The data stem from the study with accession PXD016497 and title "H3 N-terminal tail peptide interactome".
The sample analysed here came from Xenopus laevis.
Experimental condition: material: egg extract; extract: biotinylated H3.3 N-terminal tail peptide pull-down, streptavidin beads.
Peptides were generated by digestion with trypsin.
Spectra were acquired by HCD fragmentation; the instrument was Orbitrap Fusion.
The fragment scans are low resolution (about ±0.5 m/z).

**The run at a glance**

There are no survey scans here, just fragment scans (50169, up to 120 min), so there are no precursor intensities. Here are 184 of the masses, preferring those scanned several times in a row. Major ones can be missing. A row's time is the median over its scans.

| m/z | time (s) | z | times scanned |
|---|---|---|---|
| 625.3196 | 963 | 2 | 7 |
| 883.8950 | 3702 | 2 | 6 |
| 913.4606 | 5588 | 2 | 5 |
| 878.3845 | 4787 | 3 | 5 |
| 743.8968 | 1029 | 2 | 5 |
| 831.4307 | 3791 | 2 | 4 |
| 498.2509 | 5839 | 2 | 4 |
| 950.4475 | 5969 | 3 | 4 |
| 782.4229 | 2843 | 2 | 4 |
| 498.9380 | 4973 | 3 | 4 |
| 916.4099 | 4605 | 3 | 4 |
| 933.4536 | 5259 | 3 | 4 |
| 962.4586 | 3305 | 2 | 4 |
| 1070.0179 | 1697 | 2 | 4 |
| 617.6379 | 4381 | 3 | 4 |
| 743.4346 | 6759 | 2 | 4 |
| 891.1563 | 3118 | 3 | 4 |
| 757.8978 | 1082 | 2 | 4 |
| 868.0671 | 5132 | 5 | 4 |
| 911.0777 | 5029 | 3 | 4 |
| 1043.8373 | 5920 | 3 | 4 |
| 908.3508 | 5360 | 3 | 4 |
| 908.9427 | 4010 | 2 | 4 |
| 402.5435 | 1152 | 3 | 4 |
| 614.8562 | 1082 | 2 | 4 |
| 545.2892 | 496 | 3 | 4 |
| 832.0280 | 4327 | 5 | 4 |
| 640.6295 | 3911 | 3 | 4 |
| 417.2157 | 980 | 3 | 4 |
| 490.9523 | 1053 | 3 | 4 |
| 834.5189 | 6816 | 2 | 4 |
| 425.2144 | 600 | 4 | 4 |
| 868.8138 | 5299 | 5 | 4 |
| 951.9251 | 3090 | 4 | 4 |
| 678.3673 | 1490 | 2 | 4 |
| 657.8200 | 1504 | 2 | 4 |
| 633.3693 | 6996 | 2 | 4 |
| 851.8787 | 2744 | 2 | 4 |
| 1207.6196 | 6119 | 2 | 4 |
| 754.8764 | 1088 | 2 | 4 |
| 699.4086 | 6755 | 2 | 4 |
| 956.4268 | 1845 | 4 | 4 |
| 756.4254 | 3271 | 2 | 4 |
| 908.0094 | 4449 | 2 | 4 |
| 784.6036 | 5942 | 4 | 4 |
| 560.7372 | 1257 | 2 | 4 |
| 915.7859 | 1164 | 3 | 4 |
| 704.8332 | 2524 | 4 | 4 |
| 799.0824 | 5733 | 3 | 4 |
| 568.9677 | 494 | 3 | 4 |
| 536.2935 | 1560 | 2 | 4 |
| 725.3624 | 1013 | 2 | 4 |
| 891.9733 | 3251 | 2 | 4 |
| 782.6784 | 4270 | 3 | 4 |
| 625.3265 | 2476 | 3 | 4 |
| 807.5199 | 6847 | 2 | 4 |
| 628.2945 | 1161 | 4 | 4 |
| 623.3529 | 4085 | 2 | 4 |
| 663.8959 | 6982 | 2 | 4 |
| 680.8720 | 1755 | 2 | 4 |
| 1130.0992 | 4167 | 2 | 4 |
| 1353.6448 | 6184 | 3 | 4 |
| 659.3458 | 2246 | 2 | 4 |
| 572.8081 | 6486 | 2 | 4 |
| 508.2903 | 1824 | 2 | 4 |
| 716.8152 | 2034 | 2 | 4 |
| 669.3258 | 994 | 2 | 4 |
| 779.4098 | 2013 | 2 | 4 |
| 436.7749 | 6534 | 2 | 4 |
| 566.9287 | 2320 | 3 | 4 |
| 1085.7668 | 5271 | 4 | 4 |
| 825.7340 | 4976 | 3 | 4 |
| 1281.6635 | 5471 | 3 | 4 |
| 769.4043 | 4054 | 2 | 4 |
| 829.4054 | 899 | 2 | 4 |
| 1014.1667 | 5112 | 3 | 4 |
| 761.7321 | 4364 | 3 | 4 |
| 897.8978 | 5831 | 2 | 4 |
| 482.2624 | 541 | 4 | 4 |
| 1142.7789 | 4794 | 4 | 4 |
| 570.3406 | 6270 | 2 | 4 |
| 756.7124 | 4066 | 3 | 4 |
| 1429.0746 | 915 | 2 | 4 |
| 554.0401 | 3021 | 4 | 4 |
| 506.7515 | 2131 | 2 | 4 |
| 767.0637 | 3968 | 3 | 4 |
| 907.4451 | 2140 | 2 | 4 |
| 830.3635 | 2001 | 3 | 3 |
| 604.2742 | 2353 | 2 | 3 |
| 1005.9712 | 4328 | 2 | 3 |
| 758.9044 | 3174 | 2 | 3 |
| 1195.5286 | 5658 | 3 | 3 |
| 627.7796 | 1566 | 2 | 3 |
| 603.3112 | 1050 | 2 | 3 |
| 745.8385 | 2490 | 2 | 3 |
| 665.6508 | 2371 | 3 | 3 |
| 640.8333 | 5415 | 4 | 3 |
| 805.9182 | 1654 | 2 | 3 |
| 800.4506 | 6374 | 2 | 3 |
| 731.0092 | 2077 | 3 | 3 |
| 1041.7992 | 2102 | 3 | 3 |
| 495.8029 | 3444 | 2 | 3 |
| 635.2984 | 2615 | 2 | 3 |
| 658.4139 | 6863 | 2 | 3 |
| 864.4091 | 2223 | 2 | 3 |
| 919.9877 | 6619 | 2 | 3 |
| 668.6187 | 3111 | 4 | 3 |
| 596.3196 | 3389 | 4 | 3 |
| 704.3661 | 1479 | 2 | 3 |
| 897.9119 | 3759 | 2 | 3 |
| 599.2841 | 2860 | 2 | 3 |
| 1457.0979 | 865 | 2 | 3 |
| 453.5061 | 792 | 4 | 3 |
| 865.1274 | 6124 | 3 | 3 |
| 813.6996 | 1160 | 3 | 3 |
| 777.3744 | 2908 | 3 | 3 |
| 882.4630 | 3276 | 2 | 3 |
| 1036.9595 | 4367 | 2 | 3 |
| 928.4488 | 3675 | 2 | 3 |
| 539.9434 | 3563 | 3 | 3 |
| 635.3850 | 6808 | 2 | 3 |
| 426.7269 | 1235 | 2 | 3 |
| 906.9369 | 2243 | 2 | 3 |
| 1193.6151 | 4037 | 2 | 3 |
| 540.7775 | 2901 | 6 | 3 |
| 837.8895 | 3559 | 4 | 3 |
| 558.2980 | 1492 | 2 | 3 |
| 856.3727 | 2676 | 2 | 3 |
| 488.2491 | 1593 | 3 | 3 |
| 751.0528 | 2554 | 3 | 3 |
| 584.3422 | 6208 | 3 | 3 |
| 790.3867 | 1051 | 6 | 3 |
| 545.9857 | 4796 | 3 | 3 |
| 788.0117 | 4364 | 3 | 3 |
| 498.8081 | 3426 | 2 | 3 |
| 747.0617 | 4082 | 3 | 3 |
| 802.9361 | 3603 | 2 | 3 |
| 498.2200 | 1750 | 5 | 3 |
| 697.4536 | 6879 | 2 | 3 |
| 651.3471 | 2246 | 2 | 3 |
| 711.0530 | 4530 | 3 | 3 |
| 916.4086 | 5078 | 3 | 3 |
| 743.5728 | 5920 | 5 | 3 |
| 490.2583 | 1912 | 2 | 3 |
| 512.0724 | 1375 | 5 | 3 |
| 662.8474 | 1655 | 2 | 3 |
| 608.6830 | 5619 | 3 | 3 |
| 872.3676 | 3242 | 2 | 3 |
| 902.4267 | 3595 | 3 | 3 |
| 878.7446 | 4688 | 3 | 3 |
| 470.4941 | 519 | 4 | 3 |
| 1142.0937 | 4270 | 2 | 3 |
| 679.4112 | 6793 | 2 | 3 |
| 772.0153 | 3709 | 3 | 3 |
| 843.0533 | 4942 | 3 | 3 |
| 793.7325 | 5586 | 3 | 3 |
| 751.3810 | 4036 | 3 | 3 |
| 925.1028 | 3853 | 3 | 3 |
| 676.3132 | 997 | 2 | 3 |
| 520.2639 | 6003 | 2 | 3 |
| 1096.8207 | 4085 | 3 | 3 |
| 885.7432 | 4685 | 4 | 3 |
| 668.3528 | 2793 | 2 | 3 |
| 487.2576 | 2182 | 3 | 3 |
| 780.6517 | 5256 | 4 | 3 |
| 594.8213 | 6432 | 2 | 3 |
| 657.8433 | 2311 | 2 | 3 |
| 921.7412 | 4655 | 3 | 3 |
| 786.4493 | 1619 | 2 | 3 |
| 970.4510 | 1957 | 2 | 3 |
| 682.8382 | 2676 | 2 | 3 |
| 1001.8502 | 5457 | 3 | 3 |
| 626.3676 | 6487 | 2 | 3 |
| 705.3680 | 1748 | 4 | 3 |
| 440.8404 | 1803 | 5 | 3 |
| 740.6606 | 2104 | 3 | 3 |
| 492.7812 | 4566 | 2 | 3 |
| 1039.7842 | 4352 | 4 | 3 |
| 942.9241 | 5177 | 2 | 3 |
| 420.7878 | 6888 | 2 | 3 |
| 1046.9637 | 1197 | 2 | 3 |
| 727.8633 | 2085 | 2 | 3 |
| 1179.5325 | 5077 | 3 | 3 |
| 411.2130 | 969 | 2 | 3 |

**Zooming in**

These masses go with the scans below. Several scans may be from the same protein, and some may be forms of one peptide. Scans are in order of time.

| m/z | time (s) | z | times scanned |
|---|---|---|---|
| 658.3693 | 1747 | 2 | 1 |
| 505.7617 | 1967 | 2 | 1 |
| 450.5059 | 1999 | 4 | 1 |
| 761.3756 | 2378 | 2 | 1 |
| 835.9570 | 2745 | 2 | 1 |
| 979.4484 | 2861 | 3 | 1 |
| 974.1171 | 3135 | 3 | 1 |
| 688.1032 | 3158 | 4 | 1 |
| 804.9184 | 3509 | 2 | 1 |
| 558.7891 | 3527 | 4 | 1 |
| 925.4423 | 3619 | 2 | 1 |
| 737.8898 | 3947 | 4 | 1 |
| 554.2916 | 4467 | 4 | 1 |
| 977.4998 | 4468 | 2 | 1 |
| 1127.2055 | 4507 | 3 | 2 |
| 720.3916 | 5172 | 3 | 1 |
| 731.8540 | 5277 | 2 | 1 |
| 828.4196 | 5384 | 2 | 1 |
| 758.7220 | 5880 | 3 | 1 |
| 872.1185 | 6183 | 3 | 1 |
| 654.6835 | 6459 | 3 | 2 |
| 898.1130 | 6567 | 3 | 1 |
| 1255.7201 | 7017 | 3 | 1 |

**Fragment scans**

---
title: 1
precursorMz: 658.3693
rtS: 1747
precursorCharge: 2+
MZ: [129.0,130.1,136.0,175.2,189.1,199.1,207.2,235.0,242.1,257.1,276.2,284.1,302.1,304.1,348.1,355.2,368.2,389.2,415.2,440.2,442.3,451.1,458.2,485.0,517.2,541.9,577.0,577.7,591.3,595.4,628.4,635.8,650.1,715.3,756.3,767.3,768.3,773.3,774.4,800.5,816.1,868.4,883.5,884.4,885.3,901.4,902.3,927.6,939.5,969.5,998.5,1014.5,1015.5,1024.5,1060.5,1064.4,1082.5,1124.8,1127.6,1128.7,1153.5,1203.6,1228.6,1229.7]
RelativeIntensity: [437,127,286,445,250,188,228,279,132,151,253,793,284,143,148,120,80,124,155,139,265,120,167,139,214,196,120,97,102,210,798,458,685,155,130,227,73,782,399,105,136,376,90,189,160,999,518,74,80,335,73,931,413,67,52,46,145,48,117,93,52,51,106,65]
Peak assignments:
m/z 175.2: y1
m/z 189.1: b2
m/z 276.2: y2
m/z 284.1: b3-H2O
m/z 302.1: b3
m/z 389.2: y3
m/z 415.2: b4
m/z 442.3: y7-H2O++
m/z 451.1: y7++
m/z 517.2: y4
m/z 773.3: y6
m/z 774.4: y6 13C
m/z 884.4: y7-NH3
m/z 901.4: y7
m/z 902.3: y7 13C
m/z 927.6: b8
m/z 1014.5: y8
m/z 1015.5: y8 13C
m/z 1127.6: y9
m/z 1128.7: y9 13C
m/z 1228.6: y10
m/z 1229.7: y10 13C
Likeliest peptide: STILQQQQLTR - almost certain, 99%

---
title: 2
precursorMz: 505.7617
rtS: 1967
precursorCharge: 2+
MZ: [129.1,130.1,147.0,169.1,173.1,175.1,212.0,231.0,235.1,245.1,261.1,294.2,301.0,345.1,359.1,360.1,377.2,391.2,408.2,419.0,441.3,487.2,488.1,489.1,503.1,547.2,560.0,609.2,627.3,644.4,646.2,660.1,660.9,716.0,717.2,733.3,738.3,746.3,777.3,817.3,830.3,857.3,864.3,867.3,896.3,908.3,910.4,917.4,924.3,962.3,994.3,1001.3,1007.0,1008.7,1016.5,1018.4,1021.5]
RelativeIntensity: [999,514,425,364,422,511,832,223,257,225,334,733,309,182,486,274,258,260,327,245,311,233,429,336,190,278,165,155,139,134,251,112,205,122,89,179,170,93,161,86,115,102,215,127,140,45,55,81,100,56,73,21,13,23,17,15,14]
Peak assignments: none made
Likeliest peptide: not identified

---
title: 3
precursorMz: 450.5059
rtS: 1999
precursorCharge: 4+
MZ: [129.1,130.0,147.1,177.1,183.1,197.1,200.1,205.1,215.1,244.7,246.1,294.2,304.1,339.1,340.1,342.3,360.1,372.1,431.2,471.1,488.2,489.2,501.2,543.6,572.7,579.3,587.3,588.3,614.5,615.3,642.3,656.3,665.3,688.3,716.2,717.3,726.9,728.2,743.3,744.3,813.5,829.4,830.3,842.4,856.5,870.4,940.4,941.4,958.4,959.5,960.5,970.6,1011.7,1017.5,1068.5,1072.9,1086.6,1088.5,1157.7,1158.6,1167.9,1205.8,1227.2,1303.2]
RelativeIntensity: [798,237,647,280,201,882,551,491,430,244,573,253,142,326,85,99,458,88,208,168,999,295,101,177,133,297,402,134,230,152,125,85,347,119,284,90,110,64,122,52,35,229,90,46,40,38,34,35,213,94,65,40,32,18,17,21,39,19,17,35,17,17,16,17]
Peak assignments:
m/z 129.1: y1-H2O
m/z 147.1: y1
m/z 215.1: a2
m/z 244.7: y5++
m/z 294.2: y6++
m/z 339.1: b3-H2O
m/z 360.1: y3
m/z 431.2: y4
m/z 488.2: y5
m/z 489.2: y5 13C
m/z 543.6: y10++
m/z 579.3: y11++
m/z 587.3: y6
m/z 588.3: y6 13C
m/z 642.3: b6
m/z 656.3: b12++ or y13-H2O++
m/z 665.3: y13++
m/z 716.2: y7
m/z 717.3: y7 13C
m/z 829.4: y8
m/z 830.3: y8 13C
m/z 940.4: y9-H2O
m/z 941.4: y9-NH3
m/z 958.4: y9
m/z 959.5: y9 13C
m/z 970.6: b9
m/z 1086.6: y10
m/z 1157.7: y11
Likeliest peptide: ELNITAAKEIEVGAGRK - almost certain, 99%

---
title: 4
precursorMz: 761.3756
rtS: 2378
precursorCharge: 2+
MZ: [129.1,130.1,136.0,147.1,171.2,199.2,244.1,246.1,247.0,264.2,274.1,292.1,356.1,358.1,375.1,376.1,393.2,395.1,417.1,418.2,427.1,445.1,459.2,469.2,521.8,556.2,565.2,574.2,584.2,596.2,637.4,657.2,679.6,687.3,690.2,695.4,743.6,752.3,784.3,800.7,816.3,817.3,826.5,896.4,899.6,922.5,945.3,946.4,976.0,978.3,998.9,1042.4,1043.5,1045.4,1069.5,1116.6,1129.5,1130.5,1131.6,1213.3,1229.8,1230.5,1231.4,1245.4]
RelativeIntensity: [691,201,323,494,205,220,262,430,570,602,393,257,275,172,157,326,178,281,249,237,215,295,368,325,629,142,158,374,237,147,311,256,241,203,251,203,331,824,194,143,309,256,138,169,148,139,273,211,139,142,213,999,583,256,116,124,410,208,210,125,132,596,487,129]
Peak assignments:
m/z 129.1: y1-H2O
m/z 136.0: Imm-Y
m/z 147.1: y1
m/z 264.2: a2
m/z 292.1: b2
m/z 375.1: b3-H2O
m/z 376.1: b3-NH3
m/z 393.2: b3
m/z 459.2: y4
m/z 521.8: y9++
m/z 556.2: y5-H2O or y10-H2O++
m/z 565.2: y10++
m/z 574.2: y5
m/z 687.3: y6
m/z 752.3: p-H2O++
m/z 816.3: y7
m/z 945.3: y8
m/z 946.4: y8 13C
m/z 1042.4: y9
m/z 1043.5: y9 13C
m/z 1045.4: b9-H2O
m/z 1129.5: y10
m/z 1130.5: y10 13C
m/z 1230.5: y11
m/z 1231.4: y11 13C
m/z 1245.4: b11-NH3
Likeliest peptide: QYTSPEEIDAQIK - almost certain, 99%

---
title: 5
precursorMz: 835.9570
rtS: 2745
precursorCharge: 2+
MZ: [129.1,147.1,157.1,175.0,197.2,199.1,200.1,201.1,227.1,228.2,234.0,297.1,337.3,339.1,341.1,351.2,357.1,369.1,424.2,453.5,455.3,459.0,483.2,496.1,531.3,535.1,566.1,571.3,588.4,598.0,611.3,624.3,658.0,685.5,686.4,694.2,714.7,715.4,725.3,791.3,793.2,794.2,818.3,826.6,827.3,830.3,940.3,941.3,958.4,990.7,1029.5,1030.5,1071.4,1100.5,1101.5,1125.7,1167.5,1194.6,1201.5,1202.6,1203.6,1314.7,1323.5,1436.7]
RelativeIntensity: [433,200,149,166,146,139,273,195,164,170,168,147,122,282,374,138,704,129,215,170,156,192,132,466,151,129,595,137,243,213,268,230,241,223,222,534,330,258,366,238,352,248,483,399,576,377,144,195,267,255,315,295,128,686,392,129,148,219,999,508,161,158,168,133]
Relative to scan 3, the neutral mass is about 128.10 Da lighter. Shifted by that mass: scan 3's y9 to 830.3 (y8 here), y10 to 958.4 (y9 here), y11 to 1029.5 (y10 here).
Peak assignments:
m/z 157.1: y1-H2O
m/z 175.0: y1
m/z 339.1: b3-H2O
m/z 357.1: b3
m/z 571.3: b5
m/z 624.3: b6-H2O
m/z 658.0: y13++
m/z 714.7: y14++
m/z 827.3: p-H2O++
m/z 830.3: y8
m/z 958.4: y9
m/z 1029.5: y10
m/z 1100.5: y11
m/z 1101.5: y11 13C
m/z 1194.6: b11-H2O
m/z 1201.5: y12
m/z 1202.6: y12 13C
m/z 1314.7: y13
Likeliest peptide: ELNITAAKEIEVGAGR - almost certain, 99%

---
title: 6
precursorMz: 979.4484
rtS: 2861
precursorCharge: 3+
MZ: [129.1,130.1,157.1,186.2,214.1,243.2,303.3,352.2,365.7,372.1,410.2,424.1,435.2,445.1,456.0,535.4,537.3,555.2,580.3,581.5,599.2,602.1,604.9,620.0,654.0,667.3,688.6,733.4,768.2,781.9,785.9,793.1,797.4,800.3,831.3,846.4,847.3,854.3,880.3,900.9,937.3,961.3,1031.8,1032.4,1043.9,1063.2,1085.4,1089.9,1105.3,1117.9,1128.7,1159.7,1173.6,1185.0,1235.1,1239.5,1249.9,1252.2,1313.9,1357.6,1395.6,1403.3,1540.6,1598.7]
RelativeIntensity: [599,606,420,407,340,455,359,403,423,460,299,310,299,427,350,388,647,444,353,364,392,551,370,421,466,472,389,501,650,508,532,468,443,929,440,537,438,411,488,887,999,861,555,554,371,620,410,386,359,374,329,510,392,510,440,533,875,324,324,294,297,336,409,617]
Peak assignments:
m/z 602.1: b7
m/z 797.4: b17++
m/z 800.3: y14++
m/z 846.4: y7
m/z 937.3: y17++
m/z 1043.9: y19++
m/z 1063.2: b11
m/z 1117.9: y20++
m/z 1239.5: b25++
m/z 1598.7: y14
Likeliest peptide: SGSSGPETFNVGSMPSAQQQLTTGQM[Oxidation]HR - about even, 60%; alternatively another sequence or form - about even, 40%

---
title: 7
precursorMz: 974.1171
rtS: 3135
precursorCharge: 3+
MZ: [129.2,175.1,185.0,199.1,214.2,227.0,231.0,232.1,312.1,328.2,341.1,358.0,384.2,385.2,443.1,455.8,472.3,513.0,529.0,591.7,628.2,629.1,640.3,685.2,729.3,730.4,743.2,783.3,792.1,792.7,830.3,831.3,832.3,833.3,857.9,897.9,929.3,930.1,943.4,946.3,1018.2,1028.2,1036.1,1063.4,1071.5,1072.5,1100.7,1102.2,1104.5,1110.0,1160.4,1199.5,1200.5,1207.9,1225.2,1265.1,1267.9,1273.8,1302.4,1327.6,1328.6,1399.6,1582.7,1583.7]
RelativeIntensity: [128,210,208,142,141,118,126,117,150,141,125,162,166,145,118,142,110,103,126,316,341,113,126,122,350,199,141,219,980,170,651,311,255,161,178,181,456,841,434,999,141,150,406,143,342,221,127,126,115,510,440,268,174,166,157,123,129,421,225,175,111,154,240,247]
Peak assignments:
m/z 175.1: y1
m/z 312.1: y2
m/z 358.0: b5-H2O
m/z 443.1: y3
m/z 472.3: y8++
m/z 628.2: y5
m/z 629.1: y5 13C
m/z 685.2: b8-H2O
m/z 729.3: y6
m/z 730.4: y6 13C
m/z 743.2: y13++
m/z 792.1: y14++
m/z 830.3: y7
m/z 831.3: y7 13C
m/z 929.3: y17++
m/z 943.4: y8
m/z 946.3: b10-H2O
m/z 1036.1: y19++
m/z 1063.4: b11
m/z 1071.5: y9
m/z 1072.5: y9 13C
m/z 1110.0: y20++
m/z 1160.4: y21++
m/z 1199.5: y10
m/z 1200.5: y10 13C
m/z 1327.6: y11
m/z 1328.6: y11 13C
m/z 1582.7: y14
m/z 1583.7: y14 13C
Likeliest peptide: SGSSGPETFNVGSMPSAQQQLTTGQMHR - almost certain, 99%

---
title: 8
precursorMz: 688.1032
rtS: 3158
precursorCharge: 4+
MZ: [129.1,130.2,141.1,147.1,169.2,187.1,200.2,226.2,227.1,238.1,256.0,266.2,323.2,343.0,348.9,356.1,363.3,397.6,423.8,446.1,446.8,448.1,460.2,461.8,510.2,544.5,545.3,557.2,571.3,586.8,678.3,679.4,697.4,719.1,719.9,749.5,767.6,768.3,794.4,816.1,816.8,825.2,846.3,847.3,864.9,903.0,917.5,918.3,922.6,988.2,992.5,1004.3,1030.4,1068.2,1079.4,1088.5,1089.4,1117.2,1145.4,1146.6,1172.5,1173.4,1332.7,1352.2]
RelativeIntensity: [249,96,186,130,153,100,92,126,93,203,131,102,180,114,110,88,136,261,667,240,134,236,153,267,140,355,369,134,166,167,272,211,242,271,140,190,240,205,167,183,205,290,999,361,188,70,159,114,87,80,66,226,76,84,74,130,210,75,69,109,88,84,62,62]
Peak assignments: none made
Likeliest peptide: none found

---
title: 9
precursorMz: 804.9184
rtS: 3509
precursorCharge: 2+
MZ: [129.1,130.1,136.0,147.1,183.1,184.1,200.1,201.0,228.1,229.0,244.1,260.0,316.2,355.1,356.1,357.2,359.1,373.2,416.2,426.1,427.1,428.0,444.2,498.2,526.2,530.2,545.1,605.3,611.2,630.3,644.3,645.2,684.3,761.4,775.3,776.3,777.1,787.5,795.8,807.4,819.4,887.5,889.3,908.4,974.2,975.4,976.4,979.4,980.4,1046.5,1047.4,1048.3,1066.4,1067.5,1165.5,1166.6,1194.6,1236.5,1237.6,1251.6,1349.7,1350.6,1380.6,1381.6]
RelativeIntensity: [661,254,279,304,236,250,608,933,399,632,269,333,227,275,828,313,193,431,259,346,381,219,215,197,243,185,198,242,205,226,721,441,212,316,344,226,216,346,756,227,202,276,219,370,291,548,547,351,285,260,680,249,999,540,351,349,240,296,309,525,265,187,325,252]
Peak assignments:
m/z 129.1: y1-H2O
m/z 136.0: Imm-Y
m/z 147.1: y1
m/z 200.1: y2-H2O
m/z 260.0: b2
m/z 355.1: b3-H2O
m/z 356.1: b3-NH3
m/z 373.2: b3
m/z 416.2: a4
m/z 426.1: b4-H2O
m/z 427.1: b4-NH3
m/z 444.2: b4
m/z 526.2: b5-NH3
m/z 530.2: y5-NH3
m/z 630.3: b6
m/z 644.3: y6
m/z 684.3: b7-NH3
m/z 795.8: p-H2O++
m/z 807.4: y7
m/z 908.4: y8
m/z 979.4: y9
m/z 1066.4: y10
m/z 1067.5: y10 13C
m/z 1165.5: y11
m/z 1236.5: y12
m/z 1349.7: y13
m/z 1350.6: y13 13C
Likeliest peptide: QMLAVSATYPESLAK - almost certain, 99%

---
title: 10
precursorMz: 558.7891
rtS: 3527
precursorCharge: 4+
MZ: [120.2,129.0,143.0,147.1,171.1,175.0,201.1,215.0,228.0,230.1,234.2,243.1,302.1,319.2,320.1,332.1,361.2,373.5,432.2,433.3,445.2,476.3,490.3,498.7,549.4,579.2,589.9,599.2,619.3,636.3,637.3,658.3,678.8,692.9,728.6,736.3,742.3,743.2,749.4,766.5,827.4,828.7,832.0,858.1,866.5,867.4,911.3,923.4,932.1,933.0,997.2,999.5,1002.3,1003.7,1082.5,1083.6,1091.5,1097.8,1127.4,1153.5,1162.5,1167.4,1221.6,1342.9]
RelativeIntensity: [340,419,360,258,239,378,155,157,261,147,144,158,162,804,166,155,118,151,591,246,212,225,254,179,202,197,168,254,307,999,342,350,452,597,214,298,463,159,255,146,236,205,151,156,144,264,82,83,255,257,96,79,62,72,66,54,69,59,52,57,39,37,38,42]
Peak assignments:
m/z 120.2: Imm-F
m/z 143.0: b2
m/z 175.0: y1
m/z 215.0: y2-NH3
m/z 302.1: y3-NH3
m/z 319.2: y3
m/z 432.2: y4
m/z 579.2: y5
m/z 619.3: b11++
m/z 636.3: y6
m/z 637.3: y6 13C
m/z 692.9: b12++
m/z 742.3: b13++
m/z 749.4: y7
m/z 766.5: y13++
m/z 827.4: b15++
m/z 866.5: y15++
m/z 923.4: y16-NH3++ or y16-H2O++
m/z 932.1: y16++
Likeliest peptide: AAVQMAEQHRDFVIGFISGR - almost certain, 99%

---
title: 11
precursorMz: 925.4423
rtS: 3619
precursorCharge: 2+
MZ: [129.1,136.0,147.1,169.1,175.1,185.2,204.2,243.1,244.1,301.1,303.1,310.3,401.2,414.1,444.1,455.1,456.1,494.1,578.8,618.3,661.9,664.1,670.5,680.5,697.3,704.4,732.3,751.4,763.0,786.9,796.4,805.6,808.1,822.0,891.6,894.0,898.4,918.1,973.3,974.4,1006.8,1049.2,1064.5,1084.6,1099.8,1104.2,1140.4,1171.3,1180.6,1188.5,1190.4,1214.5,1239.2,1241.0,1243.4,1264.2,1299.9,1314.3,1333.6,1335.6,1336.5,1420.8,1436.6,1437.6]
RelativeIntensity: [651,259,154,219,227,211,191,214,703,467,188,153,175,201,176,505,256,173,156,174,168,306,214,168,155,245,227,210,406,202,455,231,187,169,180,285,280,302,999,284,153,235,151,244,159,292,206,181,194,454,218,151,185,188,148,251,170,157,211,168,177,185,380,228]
Peak assignments:
m/z 129.1: y1-H2O
m/z 147.1: y1
m/z 204.2: y2
m/z 244.1: b2
m/z 301.1: b3
m/z 414.1: b4
m/z 664.1: y6
m/z 732.3: b7-NH3
m/z 763.0: y7
m/z 973.3: y9
m/z 1188.5: y11
m/z 1335.6: y12
m/z 1336.5: y12 13C
m/z 1436.6: y13
m/z 1437.6: y13 13C
Likeliest peptide: NEGITFSQPLVEDDTGK - almost certain, 99%

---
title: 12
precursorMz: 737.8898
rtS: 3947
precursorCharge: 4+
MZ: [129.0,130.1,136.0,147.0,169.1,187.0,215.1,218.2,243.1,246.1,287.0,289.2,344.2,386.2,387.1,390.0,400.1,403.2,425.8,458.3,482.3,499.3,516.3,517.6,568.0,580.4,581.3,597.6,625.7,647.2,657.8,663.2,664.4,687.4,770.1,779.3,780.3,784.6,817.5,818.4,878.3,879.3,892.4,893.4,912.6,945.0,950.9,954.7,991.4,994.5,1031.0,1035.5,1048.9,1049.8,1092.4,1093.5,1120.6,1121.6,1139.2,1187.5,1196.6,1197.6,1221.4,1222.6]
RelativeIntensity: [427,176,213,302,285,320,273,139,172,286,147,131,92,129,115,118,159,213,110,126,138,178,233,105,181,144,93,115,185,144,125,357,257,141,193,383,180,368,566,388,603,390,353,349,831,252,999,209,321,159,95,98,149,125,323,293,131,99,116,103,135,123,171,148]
Peak assignments:
m/z 129.0: y1-H2O
m/z 136.0: Imm-Y
m/z 147.0: y1
m/z 187.0: a2
m/z 215.1: b2
m/z 246.1: y2
m/z 386.2: b4
m/z 458.3: y4
m/z 499.3: b5
m/z 568.0: y10++
m/z 770.1: y14++
m/z 817.5: y22+++
m/z 892.4: y8
m/z 1139.2: b21++
m/z 1196.6: b11-H2O
Likeliest peptide: VDGNLVVRPYTPVSSDDNKGYVDLVVK - almost certain, 99%

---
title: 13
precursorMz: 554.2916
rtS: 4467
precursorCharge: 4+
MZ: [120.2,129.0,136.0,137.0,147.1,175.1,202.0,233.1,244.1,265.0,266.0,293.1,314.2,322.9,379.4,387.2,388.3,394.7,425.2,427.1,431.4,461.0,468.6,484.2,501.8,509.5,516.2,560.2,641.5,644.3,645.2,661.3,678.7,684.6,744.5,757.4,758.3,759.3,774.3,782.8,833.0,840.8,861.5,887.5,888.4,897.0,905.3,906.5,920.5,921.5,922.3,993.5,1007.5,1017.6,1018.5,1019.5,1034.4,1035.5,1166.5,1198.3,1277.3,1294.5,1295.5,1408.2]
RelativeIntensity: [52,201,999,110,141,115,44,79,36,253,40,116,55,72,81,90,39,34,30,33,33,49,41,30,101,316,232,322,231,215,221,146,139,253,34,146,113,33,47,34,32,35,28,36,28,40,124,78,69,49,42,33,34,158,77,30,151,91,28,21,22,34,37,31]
Peak assignments:
m/z 136.0: Imm-Y
m/z 147.1: b2++
m/z 175.1: y1
m/z 265.0: a2
m/z 293.1: b2
m/z 322.9: y5++
m/z 379.4: y6++
m/z 387.2: y3
m/z 509.5: y8++
m/z 516.2: y4
m/z 560.2: y13+++
m/z 641.5: y15+++
m/z 644.3: y5
m/z 684.6: y16+++
m/z 757.4: y6
m/z 774.3: b6-H2O
m/z 840.8: b13-H2O++
m/z 897.0: y14++
m/z 905.3: b14-H2O++
m/z 920.5: y7
m/z 921.5: y7 13C
m/z 1017.6: y8
m/z 1018.5: y8 13C
m/z 1294.5: b10
Likeliest peptide: YEEDVRYLEPYLKEVIR - almost certain, 99%

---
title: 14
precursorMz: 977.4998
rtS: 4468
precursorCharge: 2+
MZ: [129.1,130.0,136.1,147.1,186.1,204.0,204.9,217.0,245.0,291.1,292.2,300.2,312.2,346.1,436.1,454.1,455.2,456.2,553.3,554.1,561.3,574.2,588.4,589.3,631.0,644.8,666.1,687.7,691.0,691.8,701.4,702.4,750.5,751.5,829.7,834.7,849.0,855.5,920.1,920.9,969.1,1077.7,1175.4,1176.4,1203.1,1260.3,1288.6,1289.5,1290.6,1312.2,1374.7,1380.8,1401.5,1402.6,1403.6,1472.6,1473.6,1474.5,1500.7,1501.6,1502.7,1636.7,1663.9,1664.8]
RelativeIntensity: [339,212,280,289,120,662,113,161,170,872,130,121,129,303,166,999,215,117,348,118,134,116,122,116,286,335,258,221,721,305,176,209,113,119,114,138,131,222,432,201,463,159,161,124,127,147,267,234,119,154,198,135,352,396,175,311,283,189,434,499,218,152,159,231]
Peak assignments:
m/z 129.1: y1-H2O
m/z 136.1: Imm-Y
m/z 147.1: y1
m/z 186.1: y2-H2O
m/z 204.0: y2
m/z 217.0: a2
m/z 245.0: b2
m/z 291.1: y3
m/z 346.1: b3
m/z 454.1: y4
m/z 455.2: y4 13C
m/z 553.3: y5
m/z 554.1: y5 13C
m/z 574.2: b5
m/z 588.4: b11++
m/z 644.8: b12++
m/z 691.0: y13++
m/z 701.4: b13++
m/z 855.5: y16++
m/z 920.1: y17++
m/z 1175.4: b11
m/z 1176.4: b11 13C
m/z 1288.6: b12
m/z 1289.5: b12 13C
m/z 1380.8: y13
m/z 1401.5: b13
m/z 1500.7: b14
m/z 1501.6: b14 13C
m/z 1663.9: b15
Likeliest peptide: DETIDFRGPSGLLVYSGK - almost certain, 99%

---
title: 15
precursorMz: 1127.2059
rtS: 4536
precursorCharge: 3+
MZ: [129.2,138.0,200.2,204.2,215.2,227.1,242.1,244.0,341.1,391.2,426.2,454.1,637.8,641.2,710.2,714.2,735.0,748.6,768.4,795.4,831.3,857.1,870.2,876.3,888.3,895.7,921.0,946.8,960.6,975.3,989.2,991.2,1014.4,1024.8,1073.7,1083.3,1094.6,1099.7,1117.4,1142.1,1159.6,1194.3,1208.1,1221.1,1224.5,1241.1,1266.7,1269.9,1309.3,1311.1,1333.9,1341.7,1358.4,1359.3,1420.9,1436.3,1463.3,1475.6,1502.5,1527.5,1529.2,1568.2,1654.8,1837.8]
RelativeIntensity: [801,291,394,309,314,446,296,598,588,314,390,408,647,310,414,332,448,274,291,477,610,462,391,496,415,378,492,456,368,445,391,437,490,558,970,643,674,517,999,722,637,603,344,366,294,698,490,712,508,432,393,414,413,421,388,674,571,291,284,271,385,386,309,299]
Peak assignments: none made
Likeliest peptide: unidentified

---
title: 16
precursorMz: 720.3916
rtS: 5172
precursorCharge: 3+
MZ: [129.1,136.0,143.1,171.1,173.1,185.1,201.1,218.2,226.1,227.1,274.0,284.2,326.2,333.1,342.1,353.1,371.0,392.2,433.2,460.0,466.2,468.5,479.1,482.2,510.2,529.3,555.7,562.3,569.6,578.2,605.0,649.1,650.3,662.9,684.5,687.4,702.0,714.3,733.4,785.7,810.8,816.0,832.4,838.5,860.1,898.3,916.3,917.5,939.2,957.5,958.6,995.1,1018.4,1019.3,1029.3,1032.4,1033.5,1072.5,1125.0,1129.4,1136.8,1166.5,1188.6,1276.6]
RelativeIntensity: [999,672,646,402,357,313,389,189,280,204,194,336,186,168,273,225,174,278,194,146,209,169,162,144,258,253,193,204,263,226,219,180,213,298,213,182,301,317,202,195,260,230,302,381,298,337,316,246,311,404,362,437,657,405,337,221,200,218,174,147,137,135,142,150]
Peak assignments:
m/z 129.1: y1-H2O
m/z 143.1: a2
m/z 171.1: b2
m/z 218.2: y2
m/z 284.2: b3
m/z 353.1: b4-H2O
m/z 392.2: y4
m/z 466.2: b5-H2O
m/z 468.5: y13+++
m/z 650.3: b12++
m/z 702.0: y13++
m/z 838.5: y15++
m/z 957.5: y9
m/z 995.1: y18++
m/z 1072.5: y10
Likeliest peptide: GILSISWSKDDPELLLSSAK - almost certain, 99%

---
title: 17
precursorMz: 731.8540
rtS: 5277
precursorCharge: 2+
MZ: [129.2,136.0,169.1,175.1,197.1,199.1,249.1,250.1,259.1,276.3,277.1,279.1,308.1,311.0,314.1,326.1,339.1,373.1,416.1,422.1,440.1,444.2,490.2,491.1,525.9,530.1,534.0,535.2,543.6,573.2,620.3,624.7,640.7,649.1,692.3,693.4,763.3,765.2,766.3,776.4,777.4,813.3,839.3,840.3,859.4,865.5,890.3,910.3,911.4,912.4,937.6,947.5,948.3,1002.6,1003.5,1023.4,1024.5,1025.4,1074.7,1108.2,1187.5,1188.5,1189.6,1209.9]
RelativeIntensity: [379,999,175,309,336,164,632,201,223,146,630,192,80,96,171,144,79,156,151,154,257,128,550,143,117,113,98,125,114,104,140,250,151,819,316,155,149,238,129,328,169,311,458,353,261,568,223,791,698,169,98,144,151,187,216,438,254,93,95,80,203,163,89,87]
Peak assignments:
m/z 136.0: Imm-Y
m/z 175.1: y1
m/z 249.1: a2
m/z 259.1: b2-H2O
m/z 277.1: b2
m/z 326.1: y3-NH3
m/z 422.1: b3-H2O
m/z 440.1: b3
m/z 490.2: y4
m/z 491.1: y4 13C
m/z 535.2: b4-H2O
m/z 692.3: y6
m/z 693.4: y6 13C
m/z 839.3: y7
m/z 910.3: y8
m/z 1023.4: y9
m/z 1024.5: y9 13C
Likeliest peptide: EFYIAFSDFPAR - almost certain, 99%

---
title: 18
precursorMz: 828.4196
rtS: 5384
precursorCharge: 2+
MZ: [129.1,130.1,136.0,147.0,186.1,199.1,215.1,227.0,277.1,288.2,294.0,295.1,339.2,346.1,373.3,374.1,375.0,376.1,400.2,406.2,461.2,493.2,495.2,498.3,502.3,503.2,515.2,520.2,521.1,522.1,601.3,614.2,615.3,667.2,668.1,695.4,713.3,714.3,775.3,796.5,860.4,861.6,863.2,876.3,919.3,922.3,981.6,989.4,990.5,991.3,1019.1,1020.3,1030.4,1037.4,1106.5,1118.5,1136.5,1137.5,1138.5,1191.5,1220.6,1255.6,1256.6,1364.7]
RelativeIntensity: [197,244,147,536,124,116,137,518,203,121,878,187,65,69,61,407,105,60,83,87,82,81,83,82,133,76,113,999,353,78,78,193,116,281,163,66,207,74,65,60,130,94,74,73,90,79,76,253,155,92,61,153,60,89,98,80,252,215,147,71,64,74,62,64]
Peak assignments:
m/z 129.1: y1-H2O
m/z 147.0: y1
m/z 215.1: b2
m/z 294.0: y2
m/z 400.2: b4
m/z 495.2: b9++
m/z 498.3: b5-NH3
m/z 515.2: b5
m/z 520.2: y4
m/z 521.1: y4 13C
m/z 614.2: b6
m/z 667.2: y5
m/z 695.4: b7-H2O
m/z 713.3: b7
m/z 714.3: b7 13C
m/z 860.4: b8
m/z 989.4: b9
m/z 990.5: b9 13C
m/z 1118.5: b10-H2O
m/z 1136.5: b10
m/z 1137.5: b10 13C
Likeliest peptide: LTGKDVVFEFPEFQ - almost certain, 99%

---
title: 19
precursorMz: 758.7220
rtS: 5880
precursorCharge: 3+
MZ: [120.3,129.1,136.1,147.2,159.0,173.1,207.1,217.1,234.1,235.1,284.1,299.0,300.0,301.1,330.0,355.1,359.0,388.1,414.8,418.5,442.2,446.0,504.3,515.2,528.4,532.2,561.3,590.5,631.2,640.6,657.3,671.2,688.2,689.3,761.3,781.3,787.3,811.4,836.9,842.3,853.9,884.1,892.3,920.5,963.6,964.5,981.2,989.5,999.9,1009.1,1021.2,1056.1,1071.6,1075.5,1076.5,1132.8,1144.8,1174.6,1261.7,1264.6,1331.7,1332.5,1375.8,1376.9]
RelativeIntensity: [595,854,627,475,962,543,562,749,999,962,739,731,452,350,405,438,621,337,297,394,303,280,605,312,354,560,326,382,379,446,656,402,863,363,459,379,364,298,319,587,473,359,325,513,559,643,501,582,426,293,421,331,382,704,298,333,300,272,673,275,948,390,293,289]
Peak assignments: none made
Likeliest peptide: not identified

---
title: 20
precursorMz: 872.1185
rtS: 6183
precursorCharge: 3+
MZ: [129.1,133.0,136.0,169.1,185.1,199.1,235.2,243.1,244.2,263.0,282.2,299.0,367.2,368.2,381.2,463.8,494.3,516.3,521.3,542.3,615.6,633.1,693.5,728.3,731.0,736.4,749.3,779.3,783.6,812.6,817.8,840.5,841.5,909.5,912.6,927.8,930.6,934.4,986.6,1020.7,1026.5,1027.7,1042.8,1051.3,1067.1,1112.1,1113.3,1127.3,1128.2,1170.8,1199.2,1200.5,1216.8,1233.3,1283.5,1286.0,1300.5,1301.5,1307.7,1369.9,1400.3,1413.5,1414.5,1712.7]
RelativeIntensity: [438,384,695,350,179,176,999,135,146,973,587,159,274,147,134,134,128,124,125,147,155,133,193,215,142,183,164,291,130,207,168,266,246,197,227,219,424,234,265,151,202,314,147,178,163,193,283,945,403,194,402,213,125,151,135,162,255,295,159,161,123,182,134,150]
Peak assignments:
m/z 129.1: y1-H2O
m/z 136.0: Imm-Y
m/z 235.2: a2
m/z 263.0: b2
m/z 633.1: y5
m/z 934.4: b17++
m/z 986.6: y17++
m/z 1042.8: y18++
m/z 1127.3: y20++
m/z 1170.8: b21++
m/z 1199.2: y10
m/z 1300.5: y11
m/z 1413.5: y12
m/z 1414.5: y12 13C
Likeliest peptide: VYVPALIFGQLLTSSNYDDDQKK - highly likely, 90%

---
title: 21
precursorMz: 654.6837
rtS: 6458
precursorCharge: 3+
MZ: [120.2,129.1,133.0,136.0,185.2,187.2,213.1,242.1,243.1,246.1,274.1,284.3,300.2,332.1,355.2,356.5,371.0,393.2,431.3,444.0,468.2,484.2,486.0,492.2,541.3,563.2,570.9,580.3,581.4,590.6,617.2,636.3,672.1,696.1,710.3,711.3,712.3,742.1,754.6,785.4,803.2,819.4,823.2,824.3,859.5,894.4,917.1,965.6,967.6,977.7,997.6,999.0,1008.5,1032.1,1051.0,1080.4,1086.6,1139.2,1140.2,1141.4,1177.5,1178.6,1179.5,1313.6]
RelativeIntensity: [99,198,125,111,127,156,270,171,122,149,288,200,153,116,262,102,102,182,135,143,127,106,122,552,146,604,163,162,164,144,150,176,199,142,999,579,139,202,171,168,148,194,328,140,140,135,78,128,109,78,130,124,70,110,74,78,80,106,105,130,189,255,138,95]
Peak assignments:
m/z 129.1: b2
m/z 242.1: b3
m/z 371.0: b4
m/z 393.2: y3
m/z 492.2: y4
m/z 541.3: y10++
m/z 563.2: y5
m/z 710.3: y6
m/z 711.3: y6 13C
m/z 785.4: b8
m/z 823.2: y7
m/z 824.3: y7 13C
m/z 894.4: y8
m/z 997.6: b10
m/z 1080.4: y10
m/z 1177.5: y11
Likeliest peptide: AGIETTVIPDAAIFAVMSR - almost certain, 99%

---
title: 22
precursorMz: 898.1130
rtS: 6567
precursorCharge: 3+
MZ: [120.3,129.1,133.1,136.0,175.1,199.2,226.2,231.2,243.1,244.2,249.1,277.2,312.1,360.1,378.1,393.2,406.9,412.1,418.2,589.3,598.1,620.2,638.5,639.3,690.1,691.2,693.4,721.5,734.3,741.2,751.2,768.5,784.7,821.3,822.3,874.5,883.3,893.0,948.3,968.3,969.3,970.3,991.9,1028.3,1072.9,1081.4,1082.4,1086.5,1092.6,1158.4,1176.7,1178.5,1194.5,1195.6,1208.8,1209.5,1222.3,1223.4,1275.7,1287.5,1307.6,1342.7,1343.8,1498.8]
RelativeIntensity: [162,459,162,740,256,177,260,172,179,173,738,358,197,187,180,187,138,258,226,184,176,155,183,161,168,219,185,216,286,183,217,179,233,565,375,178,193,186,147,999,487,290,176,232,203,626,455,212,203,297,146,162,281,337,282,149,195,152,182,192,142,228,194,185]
Peak assignments:
m/z 136.0: Imm-Y
m/z 175.1: y1
m/z 249.1: a2
m/z 277.2: b2
m/z 360.1: b3-H2O
m/z 378.1: b3
m/z 418.2: y3
m/z 598.1: y15+++ or y10++
m/z 620.2: y5
m/z 693.4: b11++
m/z 734.3: y6
m/z 821.3: y7
m/z 822.3: y7 13C
m/z 883.3: b7-H2O
m/z 968.3: y8
m/z 969.3: y8 13C
m/z 1081.4: y9
m/z 1082.4: y9 13C
m/z 1158.4: y19++
m/z 1194.5: y10
m/z 1208.8: y20++
m/z 1307.6: y11
m/z 1498.8: b12
Likeliest peptide: YLTFNDFINKELILFSNSDNER - almost certain, 99%

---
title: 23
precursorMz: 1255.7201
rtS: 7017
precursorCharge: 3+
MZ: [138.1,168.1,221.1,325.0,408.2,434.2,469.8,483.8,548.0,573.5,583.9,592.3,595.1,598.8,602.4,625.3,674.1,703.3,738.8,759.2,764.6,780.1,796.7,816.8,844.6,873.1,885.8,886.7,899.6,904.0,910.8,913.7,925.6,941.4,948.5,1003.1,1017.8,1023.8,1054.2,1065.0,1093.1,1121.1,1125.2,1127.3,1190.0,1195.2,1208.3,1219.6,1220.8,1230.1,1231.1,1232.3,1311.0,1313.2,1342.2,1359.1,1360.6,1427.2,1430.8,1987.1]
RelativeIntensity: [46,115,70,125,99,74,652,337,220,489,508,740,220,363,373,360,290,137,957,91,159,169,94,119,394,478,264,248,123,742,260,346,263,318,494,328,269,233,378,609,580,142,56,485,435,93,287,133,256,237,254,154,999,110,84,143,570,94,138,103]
Peak assignments: none made
Likeliest peptide: unidentified

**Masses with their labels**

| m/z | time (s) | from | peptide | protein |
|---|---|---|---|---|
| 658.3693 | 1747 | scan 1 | STILQQQQLTR | Talin-2 isoform X1 (A0A8J1MTH5) |
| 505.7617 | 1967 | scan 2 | not assigned | - |
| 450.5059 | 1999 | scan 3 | ELNITAAKEIEVGAGRK | rps7 |
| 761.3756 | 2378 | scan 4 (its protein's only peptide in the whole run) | QYTSPEEIDAQIK | pdap1.S (rests on one peptide) |
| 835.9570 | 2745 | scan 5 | ELNITAAKEIEVGAGR | rps7 |
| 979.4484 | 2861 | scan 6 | SGSSGPETFNVGSMPSAQQQLTTGQM[Oxidation]HR (uncertain) | Talin-2 isoform X1 (A0A8J1MTH5), if the peptide is right |
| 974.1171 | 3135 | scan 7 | SGSSGPETFNVGSMPSAQQQLTTGQMHR | Talin-2 isoform X1 (A0A8J1MTH5) |
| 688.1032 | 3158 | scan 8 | not assigned | - |
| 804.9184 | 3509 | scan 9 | QMLAVSATYPESLAK | ddx20.L |
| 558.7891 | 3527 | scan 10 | AAVQMAEQHRDFVIGFISGR | umps.L |
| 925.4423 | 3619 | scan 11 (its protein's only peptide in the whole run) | NEGITFSQPLVEDDTGK | donson (rests on one peptide) |
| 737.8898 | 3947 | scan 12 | VDGNLVVRPYTPVSSDDNKGYVDLVVK | cyb5r3.L |
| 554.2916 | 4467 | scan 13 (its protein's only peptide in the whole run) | YEEDVRYLEPYLKEVIR | uqcrb.S (rests on one peptide) |
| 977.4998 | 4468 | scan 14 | DETIDFRGPSGLLVYSGK | cyb5r3.L |
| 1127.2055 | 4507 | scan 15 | not assigned | - |
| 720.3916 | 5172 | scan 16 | GILSISWSKDDPELLLSSAK | sec31b.L |
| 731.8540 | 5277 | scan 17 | EFYIAFSDFPAR | mmcm6 |
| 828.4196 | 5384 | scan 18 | LTGKDVVFEFPEFQ | rps7 |
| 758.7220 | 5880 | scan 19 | not assigned | - |
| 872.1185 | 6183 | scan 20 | VYVPALIFGQLLTSSNYDDDQKK | top2a.L |
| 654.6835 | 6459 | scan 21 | AGIETTVIPDAAIFAVMSR | eif2b2.L |
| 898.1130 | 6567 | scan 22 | YLTFNDFINKELILFSNSDNER | top2a.L |
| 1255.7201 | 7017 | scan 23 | not assigned | - |

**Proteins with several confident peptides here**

- Scans 1 and 7: 2 peptides of Talin-2 isoform X1 (LOC108712994, A0A8J1MTH5). These scans cover residues 494-504 and 521-548 of its 2629 residues. Scan 6 may belong here too.
- Scans 3, 5 and 18: 3 peptides of Small ribosomal subunit protein eS7 (rps7, P02362). These scans cover residues 42-58 and 180-193 of its 194 residues.
- Scans 12 and 14: 2 peptides of NADH-cytochrome b5 reductase (cyb5r3.L, Q7ZX29). These scans cover residues 85-111 and 137-154 of its 301 residues.
- Scans 20 and 22: 2 peptides of DNA topoisomerase 2 (top2a.L, Q6INT0). These scans cover residues 133-155 and 690-711 of its 1579 residues.